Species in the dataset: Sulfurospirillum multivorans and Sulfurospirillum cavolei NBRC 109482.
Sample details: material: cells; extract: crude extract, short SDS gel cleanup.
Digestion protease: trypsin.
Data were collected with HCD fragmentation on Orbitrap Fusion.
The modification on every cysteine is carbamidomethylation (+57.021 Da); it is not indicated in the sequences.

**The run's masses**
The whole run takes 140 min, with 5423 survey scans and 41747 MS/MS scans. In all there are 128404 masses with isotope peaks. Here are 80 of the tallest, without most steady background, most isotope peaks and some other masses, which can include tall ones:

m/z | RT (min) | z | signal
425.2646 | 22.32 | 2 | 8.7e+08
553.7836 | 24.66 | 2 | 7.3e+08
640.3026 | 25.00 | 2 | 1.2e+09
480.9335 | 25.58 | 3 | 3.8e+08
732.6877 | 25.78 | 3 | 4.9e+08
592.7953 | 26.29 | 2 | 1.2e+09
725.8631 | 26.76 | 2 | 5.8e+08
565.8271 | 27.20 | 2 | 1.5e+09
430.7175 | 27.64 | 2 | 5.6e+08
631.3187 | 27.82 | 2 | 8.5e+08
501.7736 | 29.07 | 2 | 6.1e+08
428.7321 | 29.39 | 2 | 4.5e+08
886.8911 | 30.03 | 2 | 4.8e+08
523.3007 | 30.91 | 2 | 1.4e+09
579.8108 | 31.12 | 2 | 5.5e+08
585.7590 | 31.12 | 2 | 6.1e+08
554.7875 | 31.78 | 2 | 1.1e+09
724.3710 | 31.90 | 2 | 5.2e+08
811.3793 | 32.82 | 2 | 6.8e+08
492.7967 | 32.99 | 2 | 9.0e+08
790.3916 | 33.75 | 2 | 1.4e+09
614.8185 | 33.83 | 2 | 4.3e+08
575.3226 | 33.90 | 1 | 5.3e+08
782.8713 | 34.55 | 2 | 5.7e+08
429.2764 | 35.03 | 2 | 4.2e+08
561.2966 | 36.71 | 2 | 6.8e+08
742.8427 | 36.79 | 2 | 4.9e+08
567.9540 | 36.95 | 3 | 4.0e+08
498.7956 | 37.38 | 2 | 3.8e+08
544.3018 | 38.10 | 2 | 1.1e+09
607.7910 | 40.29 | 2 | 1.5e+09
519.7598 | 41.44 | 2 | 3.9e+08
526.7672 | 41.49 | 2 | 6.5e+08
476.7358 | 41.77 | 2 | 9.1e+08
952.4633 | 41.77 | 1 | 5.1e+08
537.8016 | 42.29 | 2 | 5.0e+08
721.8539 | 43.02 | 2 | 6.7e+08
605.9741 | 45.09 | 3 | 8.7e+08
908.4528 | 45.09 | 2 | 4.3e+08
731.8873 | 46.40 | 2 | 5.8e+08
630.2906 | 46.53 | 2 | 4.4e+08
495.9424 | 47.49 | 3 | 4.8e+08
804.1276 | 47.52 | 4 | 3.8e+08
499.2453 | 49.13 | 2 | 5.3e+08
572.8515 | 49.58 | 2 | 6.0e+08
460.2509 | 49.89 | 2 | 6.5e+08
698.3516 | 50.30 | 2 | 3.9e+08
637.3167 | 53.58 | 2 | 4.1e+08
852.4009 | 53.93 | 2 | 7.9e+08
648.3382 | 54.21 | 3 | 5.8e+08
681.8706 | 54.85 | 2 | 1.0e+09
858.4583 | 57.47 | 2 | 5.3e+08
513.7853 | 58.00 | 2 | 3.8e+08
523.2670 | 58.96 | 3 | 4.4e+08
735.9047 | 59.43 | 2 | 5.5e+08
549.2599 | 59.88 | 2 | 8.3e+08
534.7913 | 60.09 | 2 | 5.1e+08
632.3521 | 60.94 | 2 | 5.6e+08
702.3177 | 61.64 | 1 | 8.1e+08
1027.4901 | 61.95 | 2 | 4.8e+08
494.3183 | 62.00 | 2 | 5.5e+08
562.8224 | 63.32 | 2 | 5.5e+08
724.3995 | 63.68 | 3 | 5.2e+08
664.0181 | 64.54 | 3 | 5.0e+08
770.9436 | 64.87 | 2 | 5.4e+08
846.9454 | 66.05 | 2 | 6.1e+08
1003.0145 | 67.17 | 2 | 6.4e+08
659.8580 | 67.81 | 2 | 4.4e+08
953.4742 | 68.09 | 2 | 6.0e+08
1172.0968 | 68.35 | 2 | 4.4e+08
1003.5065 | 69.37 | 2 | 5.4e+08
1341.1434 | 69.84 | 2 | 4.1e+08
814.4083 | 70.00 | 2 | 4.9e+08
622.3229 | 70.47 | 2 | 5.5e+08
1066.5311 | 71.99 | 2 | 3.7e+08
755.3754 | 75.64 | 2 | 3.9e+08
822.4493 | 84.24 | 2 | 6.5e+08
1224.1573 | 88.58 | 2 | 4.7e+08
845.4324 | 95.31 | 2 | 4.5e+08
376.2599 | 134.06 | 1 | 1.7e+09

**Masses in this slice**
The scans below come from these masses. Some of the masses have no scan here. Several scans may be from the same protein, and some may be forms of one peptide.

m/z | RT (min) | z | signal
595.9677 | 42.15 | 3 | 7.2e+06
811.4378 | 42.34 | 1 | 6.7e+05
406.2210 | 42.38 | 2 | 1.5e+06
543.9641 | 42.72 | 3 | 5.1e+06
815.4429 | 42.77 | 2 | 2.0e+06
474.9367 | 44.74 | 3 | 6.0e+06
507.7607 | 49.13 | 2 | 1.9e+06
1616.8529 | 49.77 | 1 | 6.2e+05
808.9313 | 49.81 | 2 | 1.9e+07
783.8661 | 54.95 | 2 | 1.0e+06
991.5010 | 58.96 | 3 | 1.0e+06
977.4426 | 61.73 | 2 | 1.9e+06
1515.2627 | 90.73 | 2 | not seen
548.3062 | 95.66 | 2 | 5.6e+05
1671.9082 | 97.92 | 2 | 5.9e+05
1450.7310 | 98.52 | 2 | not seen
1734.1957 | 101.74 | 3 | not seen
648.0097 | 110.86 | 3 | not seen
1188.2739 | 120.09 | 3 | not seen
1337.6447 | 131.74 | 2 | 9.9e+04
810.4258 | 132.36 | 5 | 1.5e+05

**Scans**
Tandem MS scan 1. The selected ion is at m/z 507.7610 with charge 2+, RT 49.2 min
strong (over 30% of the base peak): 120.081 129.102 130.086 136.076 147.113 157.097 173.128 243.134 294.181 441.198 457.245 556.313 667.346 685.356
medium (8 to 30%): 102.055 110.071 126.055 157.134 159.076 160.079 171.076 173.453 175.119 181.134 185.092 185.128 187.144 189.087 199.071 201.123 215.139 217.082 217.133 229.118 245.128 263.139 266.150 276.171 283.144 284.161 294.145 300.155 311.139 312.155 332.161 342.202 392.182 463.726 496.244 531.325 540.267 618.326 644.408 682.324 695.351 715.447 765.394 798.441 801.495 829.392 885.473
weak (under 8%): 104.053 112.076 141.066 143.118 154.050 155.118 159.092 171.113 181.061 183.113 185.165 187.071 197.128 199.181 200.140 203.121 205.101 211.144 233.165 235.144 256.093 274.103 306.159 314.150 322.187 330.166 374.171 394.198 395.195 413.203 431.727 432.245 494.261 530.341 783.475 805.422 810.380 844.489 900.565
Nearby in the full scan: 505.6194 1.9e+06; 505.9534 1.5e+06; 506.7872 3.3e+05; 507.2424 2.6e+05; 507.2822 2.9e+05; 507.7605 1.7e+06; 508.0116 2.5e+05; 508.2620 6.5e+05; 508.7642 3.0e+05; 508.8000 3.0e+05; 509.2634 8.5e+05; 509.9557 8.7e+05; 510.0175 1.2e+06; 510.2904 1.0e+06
What each peak is:
y1 +K: 147.113
y2 +F: 294.181
y3 +Y: 457.245
y4 +V: 556.313
y5 +E: 685.356
y6 +L: 798.441
y7 +S: 885.473
b2 +ES: 217.082
b3 +L: 330.166
y1-H2O: 129.102
y1-NH3: 130.086
y2-H2O: 276.171
y5-H2O: 667.346
b2-H2O: 199.071
b3-H2O: 312.155
b4-H2O: 441.198
b5-H2O: 540.267
a1: 102.055
a2: 189.087
internal-SL-CO: 173.128
internal-SL-H2O: 183.113
internal-SL: 201.123
internal-LE-CO: 215.139
internal-EV: 229.118
internal-VY-CO: 235.144
internal-LE: 243.134
internal-VY: 263.139
internal-YF-CO: 283.144
internal-YF: 311.139
internal-LEV: 342.202
internal-EVY-H2O: 374.171
internal-EVY: 392.182
immonium F: 120.081
immonium Y: 136.076
First choice: ESLEVYFK [0.99]

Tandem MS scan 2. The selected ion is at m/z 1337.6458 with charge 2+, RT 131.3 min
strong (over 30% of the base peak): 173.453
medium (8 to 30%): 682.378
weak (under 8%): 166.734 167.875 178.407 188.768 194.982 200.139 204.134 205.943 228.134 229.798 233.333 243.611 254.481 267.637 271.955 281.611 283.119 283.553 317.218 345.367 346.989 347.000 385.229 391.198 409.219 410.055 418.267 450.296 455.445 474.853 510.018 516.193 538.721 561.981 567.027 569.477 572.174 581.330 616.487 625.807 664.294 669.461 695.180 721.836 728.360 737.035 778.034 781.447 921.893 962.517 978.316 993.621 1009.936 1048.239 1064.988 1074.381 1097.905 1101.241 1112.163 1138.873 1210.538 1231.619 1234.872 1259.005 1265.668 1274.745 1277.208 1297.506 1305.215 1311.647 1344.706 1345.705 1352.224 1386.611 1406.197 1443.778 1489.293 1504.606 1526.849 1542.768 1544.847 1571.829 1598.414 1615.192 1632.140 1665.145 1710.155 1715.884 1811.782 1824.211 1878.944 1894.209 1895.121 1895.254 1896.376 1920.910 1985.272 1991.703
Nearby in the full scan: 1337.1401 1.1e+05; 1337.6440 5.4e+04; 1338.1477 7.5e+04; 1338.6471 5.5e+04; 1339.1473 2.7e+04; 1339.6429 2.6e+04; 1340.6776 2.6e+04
What each peak is: no assignments
First choice: unassigned
Some peaks fit a peptide that may have been co-isolated: NLYGTDMYGSGAVLSEAYVTYTLGK, charge 2, m/z 1337.14; its peaks: y2 204.134, b2 228.134, y3 317.218, b3 391.198, y4 418.267, y5 581.330, b6 664.294, y6 682.378, y7 781.447, y11 1231.619, y12 1344.706, y13 1443.778, y15 1571.829, y17 1715.884, y18 1878.944

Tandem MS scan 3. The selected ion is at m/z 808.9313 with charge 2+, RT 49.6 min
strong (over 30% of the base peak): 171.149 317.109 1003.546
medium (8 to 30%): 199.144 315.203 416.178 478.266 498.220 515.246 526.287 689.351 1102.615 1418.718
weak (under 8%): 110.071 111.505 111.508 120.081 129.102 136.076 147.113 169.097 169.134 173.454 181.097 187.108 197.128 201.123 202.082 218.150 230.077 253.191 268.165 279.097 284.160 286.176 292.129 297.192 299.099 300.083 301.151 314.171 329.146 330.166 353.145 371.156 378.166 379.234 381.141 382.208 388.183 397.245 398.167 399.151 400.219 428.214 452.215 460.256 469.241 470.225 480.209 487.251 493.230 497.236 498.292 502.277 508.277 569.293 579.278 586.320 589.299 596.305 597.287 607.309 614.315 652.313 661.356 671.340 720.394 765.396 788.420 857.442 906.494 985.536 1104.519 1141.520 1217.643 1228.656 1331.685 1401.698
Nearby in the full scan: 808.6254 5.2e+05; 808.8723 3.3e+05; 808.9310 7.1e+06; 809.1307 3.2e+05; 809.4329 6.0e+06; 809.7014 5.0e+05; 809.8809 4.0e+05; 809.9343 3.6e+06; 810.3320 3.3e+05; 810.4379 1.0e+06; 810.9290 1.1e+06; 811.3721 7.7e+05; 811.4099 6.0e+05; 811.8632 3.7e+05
What each peak is:
y1 +K: 147.113
y2 +A: 218.150
y3 +P: 315.203
y4 +Y: 478.266
y5 +E: 607.309
y6 +L: 720.394
y8 +VS: 906.494
y9 +P: 1003.546
y9 2+: 502.277
y10 +V: 1102.615
y11 +D: 1217.643
y12 +N: 1331.685
y13 +S: 1418.718
b2 +VV: 199.144
b3 +S: 286.176
b4 +N: 400.219
b5 +D: 515.246
b6 +V: 614.315
y1-H2O: 129.102
y2-NH3: 201.123
y3-H2O: 297.192
y4-H2O: 460.256
y5-H2O: 589.299
y9-H2O: 985.536
y13-NH3: 1401.698
b3-H2O: 268.165
b4-H2O: 382.208
b5-H2O: 497.236
b5-NH3: 498.220
b6-H2O: 596.305
b6-NH3: 597.287
a2: 171.149
a5: 487.251
a6: 586.320
internal-PA: 169.097
internal-VP-CO: 169.134
internal-VS: 187.108
internal-VP: 197.128
internal-SN: 202.082
internal-ND: 230.077
internal-PVS: 284.160
internal-SND-H2O: 299.099
internal-VSN: 301.151
internal-SND: 317.109
internal-NDV: 329.146
internal-SLE: 330.166
internal-PVSL: 397.245
internal-VSND: 416.178
internal-SLEY: 493.230
internal-PVSLE: 526.287
internal-PVSLEY: 689.351
immonium Y: 136.076
First choice: VVSNDVPVSLEYPAK [0.99]

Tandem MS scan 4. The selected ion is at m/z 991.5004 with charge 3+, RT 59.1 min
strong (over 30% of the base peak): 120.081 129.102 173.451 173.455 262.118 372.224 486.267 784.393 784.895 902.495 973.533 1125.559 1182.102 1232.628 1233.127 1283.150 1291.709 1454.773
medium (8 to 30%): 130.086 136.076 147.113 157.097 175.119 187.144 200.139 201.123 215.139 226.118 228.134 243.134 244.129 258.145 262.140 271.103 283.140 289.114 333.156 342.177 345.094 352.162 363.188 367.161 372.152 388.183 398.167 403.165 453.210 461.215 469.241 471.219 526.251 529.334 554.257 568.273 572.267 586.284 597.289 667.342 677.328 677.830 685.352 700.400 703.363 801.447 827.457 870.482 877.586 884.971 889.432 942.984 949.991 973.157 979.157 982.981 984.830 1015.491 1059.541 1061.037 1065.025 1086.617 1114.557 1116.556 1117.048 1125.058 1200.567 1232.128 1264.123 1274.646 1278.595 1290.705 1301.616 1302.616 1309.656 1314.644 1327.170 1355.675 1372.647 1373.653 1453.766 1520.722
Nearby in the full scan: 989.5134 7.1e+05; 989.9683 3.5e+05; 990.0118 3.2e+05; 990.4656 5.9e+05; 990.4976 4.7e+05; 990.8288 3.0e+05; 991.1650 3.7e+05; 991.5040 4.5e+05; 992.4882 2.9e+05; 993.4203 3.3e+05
What each peak is: no assignments
First choice: no reliable match

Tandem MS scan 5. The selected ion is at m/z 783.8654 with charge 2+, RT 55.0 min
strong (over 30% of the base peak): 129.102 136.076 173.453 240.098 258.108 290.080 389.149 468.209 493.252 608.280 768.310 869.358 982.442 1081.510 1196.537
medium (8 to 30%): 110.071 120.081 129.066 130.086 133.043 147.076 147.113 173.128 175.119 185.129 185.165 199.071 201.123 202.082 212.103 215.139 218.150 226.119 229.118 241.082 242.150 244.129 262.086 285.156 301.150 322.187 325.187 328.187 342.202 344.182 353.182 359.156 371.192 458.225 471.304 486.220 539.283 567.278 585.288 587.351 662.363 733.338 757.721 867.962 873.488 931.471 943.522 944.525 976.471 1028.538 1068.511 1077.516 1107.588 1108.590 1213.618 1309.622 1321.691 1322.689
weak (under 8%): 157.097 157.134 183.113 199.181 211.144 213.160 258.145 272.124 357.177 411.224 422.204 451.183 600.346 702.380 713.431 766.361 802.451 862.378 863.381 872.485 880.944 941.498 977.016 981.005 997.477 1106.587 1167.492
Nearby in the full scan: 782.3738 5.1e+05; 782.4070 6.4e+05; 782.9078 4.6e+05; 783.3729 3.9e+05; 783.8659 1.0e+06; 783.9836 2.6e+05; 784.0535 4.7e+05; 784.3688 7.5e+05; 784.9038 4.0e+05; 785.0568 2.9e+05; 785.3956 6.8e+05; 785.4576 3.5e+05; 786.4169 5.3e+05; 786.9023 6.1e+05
What each peak is: no assignments
First choice: not identified

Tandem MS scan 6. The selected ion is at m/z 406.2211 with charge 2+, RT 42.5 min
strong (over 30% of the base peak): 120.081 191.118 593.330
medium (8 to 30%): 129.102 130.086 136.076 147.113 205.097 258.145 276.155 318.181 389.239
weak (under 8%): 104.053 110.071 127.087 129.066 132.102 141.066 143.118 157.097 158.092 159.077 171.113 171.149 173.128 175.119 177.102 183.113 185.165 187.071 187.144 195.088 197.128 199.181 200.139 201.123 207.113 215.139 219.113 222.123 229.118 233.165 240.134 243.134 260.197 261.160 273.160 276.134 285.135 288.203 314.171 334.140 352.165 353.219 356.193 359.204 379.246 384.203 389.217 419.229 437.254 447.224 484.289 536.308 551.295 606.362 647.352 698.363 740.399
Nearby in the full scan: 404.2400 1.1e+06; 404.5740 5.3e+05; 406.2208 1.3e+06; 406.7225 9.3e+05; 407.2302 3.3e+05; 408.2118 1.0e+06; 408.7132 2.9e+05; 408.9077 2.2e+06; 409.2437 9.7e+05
What each peak is:
y1 +K: 147.113
y2 +E: 276.155
y3 +I: 389.239
y4 +F: 536.308
y5 +G: 593.330
y6 +F: 740.399
b2 +AF: 219.113
b3 +G: 276.134
y1-H2O: 129.102
y1-NH3: 130.086
y2-H2O: 258.145
a2: 191.118
internal-FG-CO: 177.102
internal-FG: 205.097
internal-IE-CO: 215.139
internal-FI-CO: 233.165
internal-IE: 243.134
internal-FI: 261.160
internal-GFI: 318.181
internal-FGF: 352.165
internal-GFIE: 447.224
immonium F: 120.081
First choice: AFGFIEK [0.99]

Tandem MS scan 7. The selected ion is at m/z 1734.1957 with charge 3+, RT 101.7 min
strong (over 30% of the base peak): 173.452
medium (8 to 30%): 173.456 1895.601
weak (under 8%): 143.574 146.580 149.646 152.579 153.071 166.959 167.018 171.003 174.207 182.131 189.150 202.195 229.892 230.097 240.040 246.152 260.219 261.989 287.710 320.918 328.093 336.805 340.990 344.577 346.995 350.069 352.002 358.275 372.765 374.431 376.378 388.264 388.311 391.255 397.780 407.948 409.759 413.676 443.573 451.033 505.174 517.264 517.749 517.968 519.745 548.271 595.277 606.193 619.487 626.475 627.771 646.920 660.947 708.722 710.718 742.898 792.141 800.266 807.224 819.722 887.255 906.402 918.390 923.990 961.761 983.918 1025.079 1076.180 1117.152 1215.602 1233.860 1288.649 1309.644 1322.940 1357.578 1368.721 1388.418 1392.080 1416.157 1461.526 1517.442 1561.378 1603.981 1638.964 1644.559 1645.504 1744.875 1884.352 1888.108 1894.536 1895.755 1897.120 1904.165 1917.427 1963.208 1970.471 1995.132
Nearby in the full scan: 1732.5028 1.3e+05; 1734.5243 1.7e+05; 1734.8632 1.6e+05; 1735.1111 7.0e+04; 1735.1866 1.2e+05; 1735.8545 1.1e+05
What each peak is: no assignments
First choice: no peptide assigned

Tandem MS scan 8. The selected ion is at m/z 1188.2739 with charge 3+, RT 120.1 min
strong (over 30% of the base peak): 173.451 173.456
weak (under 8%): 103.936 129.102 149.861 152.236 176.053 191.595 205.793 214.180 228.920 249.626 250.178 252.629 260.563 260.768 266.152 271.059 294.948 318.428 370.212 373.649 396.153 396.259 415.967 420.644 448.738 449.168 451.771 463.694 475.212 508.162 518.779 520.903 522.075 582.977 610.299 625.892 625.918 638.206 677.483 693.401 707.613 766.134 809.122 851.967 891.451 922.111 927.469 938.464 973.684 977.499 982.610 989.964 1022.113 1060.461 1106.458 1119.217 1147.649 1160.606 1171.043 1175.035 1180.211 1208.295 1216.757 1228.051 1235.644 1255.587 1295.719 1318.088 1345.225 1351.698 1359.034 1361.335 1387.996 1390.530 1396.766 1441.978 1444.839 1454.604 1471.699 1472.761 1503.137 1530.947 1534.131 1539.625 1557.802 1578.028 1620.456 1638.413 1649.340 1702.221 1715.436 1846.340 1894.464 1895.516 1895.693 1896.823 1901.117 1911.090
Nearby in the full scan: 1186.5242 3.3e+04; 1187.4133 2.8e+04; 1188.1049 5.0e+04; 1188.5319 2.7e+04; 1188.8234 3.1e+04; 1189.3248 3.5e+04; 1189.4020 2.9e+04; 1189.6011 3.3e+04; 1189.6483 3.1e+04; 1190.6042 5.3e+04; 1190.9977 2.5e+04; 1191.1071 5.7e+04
What each peak is: no assignments
First choice: no confident match

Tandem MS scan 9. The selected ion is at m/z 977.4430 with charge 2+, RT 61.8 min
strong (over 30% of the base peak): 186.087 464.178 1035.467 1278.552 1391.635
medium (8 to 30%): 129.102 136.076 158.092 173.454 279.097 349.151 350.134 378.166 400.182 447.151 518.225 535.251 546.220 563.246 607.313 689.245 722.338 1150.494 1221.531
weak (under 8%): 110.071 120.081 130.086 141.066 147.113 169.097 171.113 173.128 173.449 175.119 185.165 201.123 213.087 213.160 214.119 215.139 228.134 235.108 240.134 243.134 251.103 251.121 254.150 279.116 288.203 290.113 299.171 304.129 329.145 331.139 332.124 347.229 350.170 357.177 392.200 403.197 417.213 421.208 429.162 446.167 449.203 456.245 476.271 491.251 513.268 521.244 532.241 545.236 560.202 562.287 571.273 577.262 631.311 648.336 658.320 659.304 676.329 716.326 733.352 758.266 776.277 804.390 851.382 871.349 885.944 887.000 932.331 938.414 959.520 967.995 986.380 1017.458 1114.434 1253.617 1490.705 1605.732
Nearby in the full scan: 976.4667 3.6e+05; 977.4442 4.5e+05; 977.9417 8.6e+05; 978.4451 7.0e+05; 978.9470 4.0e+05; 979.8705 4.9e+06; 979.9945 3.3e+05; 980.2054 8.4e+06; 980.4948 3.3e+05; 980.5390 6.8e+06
What each peak is:
y1 +K: 147.113
y3 +SI: 347.229
y4 +E: 476.271
y5 +M: 607.313
y6 +D: 722.338
y7 +E: 851.382
y8 +S: 938.414
y9 +P: 1035.467
y10 +D: 1150.494
y11 +A: 1221.531
y12 +G: 1278.552
y13 +L: 1391.635
y14 +V: 1490.705
y15 +D: 1605.732
b2 +NA: 186.087
b3 +Y: 349.151
b4 +D: 464.178
b5 +V: 563.246
b6 +L: 676.329
b7 +G: 733.352
b8 +A: 804.390
y1-H2O: 129.102
y1-NH3: 130.086
y9-H2O: 1017.458
b3-H2O: 331.139
b3-NH3: 332.124
b4-H2O: 446.167
b4-NH3: 447.151
b5-H2O: 545.236
b5-NH3: 546.220
b6-H2O: 658.320
b6-NH3: 659.304
b7-NH3: 716.326
a2: 158.092
a5: 535.251
a6: 648.336
internal-LG: 171.113
internal-SI-CO: 173.128
internal-VL-CO: 185.165
internal-SI: 201.123
internal-DP: 213.087
internal-VL: 213.160
internal-AY: 235.108
internal-YD-CO: 251.103
internal-YD: 279.097
internal-AYD: 350.134
internal-LGAD: 357.177
internal-YDV: 378.166
internal-DPSE: 429.162
internal-AYDV: 449.203
internal-YDVL: 491.251
internal-PSEDM: 560.202
internal-PSEDME: 689.245
immonium Y: 136.076
First choice: NAYDVLGADPSEDMESIK [0.99]

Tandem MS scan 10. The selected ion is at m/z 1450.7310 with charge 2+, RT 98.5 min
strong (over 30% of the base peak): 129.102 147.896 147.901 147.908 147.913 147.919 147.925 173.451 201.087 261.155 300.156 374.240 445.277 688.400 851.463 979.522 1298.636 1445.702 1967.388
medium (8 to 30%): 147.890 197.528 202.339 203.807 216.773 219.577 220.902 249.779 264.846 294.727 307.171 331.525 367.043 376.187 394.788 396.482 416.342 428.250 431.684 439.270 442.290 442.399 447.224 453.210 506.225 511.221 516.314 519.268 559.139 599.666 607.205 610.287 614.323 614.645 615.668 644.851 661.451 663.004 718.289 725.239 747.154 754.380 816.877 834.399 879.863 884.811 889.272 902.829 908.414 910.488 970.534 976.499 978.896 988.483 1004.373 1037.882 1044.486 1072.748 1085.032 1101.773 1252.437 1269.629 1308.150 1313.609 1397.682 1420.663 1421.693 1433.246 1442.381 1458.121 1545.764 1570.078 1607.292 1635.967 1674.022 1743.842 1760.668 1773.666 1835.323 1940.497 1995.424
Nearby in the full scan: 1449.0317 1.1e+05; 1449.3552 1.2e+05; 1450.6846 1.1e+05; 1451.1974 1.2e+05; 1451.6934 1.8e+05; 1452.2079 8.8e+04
What each peak is: no assignments
First choice: unknown
Some peaks fit a peptide that may have been co-isolated: EAVFYGTGTTAGSNVFGFDGAYTAAAINK, charge 2, m/z 1450.70; its peaks: b2 201.087, y2 261.155, b3 300.156, y3 374.240, y4 445.277, b4 447.224, y5 516.314, b5 610.287, y7 688.400, y8 851.463, y10 979.522, y13 1298.636, y14 1445.702

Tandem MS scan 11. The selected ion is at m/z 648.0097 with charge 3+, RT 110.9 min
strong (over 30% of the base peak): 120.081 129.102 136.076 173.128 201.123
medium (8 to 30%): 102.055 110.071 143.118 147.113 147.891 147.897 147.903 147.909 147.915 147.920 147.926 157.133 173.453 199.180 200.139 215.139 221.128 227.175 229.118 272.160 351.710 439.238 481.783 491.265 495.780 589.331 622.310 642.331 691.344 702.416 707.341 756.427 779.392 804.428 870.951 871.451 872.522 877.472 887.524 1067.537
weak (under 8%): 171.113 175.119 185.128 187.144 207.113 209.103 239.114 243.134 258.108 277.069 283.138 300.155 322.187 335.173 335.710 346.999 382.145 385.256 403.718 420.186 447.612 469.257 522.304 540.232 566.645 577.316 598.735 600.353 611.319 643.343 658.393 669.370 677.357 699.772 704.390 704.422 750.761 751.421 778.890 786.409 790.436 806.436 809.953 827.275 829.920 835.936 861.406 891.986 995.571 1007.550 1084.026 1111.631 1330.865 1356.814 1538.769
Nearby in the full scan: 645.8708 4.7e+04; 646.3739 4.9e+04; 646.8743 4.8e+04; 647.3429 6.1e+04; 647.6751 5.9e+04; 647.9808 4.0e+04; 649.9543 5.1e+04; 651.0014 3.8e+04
What each peak is: no assignments
First choice: no confident match

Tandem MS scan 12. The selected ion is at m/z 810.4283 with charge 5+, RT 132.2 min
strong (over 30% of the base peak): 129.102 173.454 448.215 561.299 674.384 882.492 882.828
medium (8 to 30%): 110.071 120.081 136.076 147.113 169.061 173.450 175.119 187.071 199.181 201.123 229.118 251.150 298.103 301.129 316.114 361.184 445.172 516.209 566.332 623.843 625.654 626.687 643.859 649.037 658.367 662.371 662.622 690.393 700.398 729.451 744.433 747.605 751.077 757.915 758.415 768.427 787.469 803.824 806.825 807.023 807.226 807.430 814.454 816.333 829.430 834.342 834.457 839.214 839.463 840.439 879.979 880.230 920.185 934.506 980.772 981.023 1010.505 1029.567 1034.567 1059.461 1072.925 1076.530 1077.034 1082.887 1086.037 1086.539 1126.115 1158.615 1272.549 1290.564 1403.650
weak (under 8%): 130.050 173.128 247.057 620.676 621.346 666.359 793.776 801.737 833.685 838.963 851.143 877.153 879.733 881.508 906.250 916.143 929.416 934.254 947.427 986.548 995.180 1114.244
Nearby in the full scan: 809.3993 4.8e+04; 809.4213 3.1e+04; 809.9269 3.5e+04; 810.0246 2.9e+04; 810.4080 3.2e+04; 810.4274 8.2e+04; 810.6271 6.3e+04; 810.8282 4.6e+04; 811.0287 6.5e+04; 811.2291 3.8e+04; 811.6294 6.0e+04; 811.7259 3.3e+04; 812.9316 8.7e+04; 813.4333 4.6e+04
What each peak is: no assignments
First choice: no peptide assigned

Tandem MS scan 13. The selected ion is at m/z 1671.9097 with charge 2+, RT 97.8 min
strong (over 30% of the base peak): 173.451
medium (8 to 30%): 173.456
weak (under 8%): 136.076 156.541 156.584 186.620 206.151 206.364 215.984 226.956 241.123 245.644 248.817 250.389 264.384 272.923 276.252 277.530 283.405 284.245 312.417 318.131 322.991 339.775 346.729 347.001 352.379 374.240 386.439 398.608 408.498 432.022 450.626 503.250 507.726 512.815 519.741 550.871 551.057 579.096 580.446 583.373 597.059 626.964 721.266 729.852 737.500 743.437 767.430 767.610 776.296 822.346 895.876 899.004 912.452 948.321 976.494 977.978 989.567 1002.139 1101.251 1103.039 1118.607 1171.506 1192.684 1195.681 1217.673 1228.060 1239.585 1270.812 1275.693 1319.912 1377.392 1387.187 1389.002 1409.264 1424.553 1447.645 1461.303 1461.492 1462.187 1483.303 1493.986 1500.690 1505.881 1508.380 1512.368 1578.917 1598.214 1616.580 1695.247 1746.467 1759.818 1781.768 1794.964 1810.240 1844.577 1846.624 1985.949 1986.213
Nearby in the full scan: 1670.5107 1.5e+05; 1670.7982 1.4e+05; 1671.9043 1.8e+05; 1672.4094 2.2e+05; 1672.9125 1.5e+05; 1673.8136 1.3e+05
What each peak is: no assignments
First choice: no confident match

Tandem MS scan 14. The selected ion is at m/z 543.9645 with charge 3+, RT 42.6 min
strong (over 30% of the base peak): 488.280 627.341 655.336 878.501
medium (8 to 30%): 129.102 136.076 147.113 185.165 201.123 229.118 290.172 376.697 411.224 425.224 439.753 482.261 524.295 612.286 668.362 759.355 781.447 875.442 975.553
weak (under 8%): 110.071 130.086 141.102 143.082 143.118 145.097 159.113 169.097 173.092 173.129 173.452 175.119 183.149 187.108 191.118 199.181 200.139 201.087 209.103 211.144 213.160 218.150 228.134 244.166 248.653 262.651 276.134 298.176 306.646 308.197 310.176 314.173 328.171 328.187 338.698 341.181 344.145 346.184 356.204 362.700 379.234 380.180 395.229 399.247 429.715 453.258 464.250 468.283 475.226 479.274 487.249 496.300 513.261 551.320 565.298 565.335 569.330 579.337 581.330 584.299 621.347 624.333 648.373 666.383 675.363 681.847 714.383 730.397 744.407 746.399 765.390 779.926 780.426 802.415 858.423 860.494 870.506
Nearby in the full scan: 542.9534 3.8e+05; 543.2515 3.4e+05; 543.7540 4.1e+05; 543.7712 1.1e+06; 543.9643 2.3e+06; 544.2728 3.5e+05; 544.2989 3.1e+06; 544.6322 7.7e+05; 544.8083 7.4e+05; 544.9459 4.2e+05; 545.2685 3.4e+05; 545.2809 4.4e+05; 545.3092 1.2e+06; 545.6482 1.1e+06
What each peak is:
y1 +K: 147.113
y2 +Y: 310.176
y3 +T: 411.224
y4 +A: 482.261
y5 +V: 581.330
y6 +S: 668.362
y7 +L: 781.447
y8 +P: 878.501
y8 2+: 439.753
y9 +P: 975.553
y9 2+: 488.280
y14 2+: 744.407
y15 2+ +A: 779.926
b2 +AA: 143.082
b4 +GR: 356.204
b5 +P: 453.258
b6 +A: 524.295
b6 2+: 262.651
b7 +M: 655.336
b7 2+: 328.171
b8 2+ +P: 376.697
b9 2+ +P: 425.224
y1-H2O: 129.102
y1-NH3: 130.086
y4-H2O: 464.250
y8-H2O: 860.494
y9-H2O 2+: 479.274
a6: 496.300
a7: 627.341
internal-PA-CO: 141.102
internal-AT-CO: 145.097
internal-SV-CO: 159.113
internal-PA: 169.097
internal-AT: 173.092
internal-LS-CO: 173.129
internal-PL-CO: 183.149
internal-SV: 187.108
internal-LS: 201.123
internal-PL: 211.144
internal-PLS: 298.176
internal-PPL: 308.197
internal-PPLS: 395.229
internal-PLSVA: 468.283
internal-PPLSVA: 565.335
internal-PLSVAT: 569.330
immonium Y: 136.076
y15 2+ isotope: 780.426
First choice: AAGRPAMPPLSVATYK [0.99]

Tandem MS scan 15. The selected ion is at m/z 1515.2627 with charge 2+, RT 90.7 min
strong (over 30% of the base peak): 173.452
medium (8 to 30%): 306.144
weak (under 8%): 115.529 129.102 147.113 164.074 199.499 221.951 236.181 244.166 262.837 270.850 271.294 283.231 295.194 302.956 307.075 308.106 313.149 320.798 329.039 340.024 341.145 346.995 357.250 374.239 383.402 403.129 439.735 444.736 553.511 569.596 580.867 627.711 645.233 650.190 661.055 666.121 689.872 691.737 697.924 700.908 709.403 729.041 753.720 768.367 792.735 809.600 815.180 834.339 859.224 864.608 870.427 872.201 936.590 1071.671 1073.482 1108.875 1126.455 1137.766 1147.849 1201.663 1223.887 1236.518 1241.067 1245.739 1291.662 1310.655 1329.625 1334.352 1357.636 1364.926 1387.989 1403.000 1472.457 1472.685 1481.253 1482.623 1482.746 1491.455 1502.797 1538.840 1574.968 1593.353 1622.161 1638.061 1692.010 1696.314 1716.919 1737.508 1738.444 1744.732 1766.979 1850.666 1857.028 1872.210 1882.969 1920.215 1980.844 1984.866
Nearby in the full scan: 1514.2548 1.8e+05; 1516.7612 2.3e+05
What each peak is: no assignments
First choice: no confident match

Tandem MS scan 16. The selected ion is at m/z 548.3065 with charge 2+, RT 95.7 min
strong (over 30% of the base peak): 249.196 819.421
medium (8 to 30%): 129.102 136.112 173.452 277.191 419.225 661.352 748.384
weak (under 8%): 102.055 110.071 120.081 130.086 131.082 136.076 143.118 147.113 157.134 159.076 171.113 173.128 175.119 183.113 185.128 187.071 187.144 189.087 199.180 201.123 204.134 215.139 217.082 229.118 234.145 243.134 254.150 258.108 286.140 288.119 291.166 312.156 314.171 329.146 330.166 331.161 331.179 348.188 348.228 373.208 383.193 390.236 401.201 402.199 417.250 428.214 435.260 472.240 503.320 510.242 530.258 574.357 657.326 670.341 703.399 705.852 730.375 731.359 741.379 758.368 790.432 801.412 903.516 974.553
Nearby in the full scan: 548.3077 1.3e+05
What each peak is: no assignments
First choice: no reliable match

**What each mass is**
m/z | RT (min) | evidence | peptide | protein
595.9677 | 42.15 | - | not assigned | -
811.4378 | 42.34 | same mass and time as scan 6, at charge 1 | AFGFIEK | Uncharacterized protein (A0AA86AJ94)
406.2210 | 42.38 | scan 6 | AFGFIEK | Uncharacterized protein (A0AA86AJ94)
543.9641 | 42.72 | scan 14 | AAGRPAMPPLSVATYK | RND efflux system, membrane fusion protein CmeA (A0AA86AKT9)
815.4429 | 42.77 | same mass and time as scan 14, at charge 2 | AAGRPAMPPLSVATYK | RND efflux system, membrane fusion protein CmeA (A0AA86AKT9)
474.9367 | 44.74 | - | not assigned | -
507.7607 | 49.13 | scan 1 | ESLEVYFK | Uncharacterized protein (A0AA86AJ94)
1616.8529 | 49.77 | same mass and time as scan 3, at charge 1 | VVSNDVPVSLEYPAK | RND efflux system, membrane fusion protein CmeA (A0AA86AKT9)
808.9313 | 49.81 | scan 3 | VVSNDVPVSLEYPAK | RND efflux system, membrane fusion protein CmeA (A0AA86AKT9)
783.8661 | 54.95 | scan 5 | not assigned | -
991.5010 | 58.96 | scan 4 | not assigned | -
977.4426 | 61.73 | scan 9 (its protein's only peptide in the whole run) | NAYDVLGADPSEDMESIK | DnaJ-like protein DjlA (A0AA86AMM8) (rests on one peptide)
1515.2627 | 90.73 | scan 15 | not assigned | -
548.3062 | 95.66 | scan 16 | not assigned | -
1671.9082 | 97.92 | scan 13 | not assigned | -
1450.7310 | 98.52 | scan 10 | not assigned | -
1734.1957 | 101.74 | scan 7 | not assigned | -
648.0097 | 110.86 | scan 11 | not assigned | -
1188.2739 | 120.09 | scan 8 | not assigned | -
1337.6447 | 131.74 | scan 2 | not assigned | -
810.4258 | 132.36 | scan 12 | not assigned | -

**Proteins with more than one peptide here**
- Scans 1 and 6: 2 peptides of Uncharacterized protein (SMUL_0262, A0AA86AJ94). These scans cover residues 19-25 and 34-41 of its 73 residues.
- Scans 3 and 14: 2 peptides of RND efflux system, membrane fusion protein CmeA (SMUL_1359, A0AA86AKT9). These scans cover residues 35-65 of its 386 residues.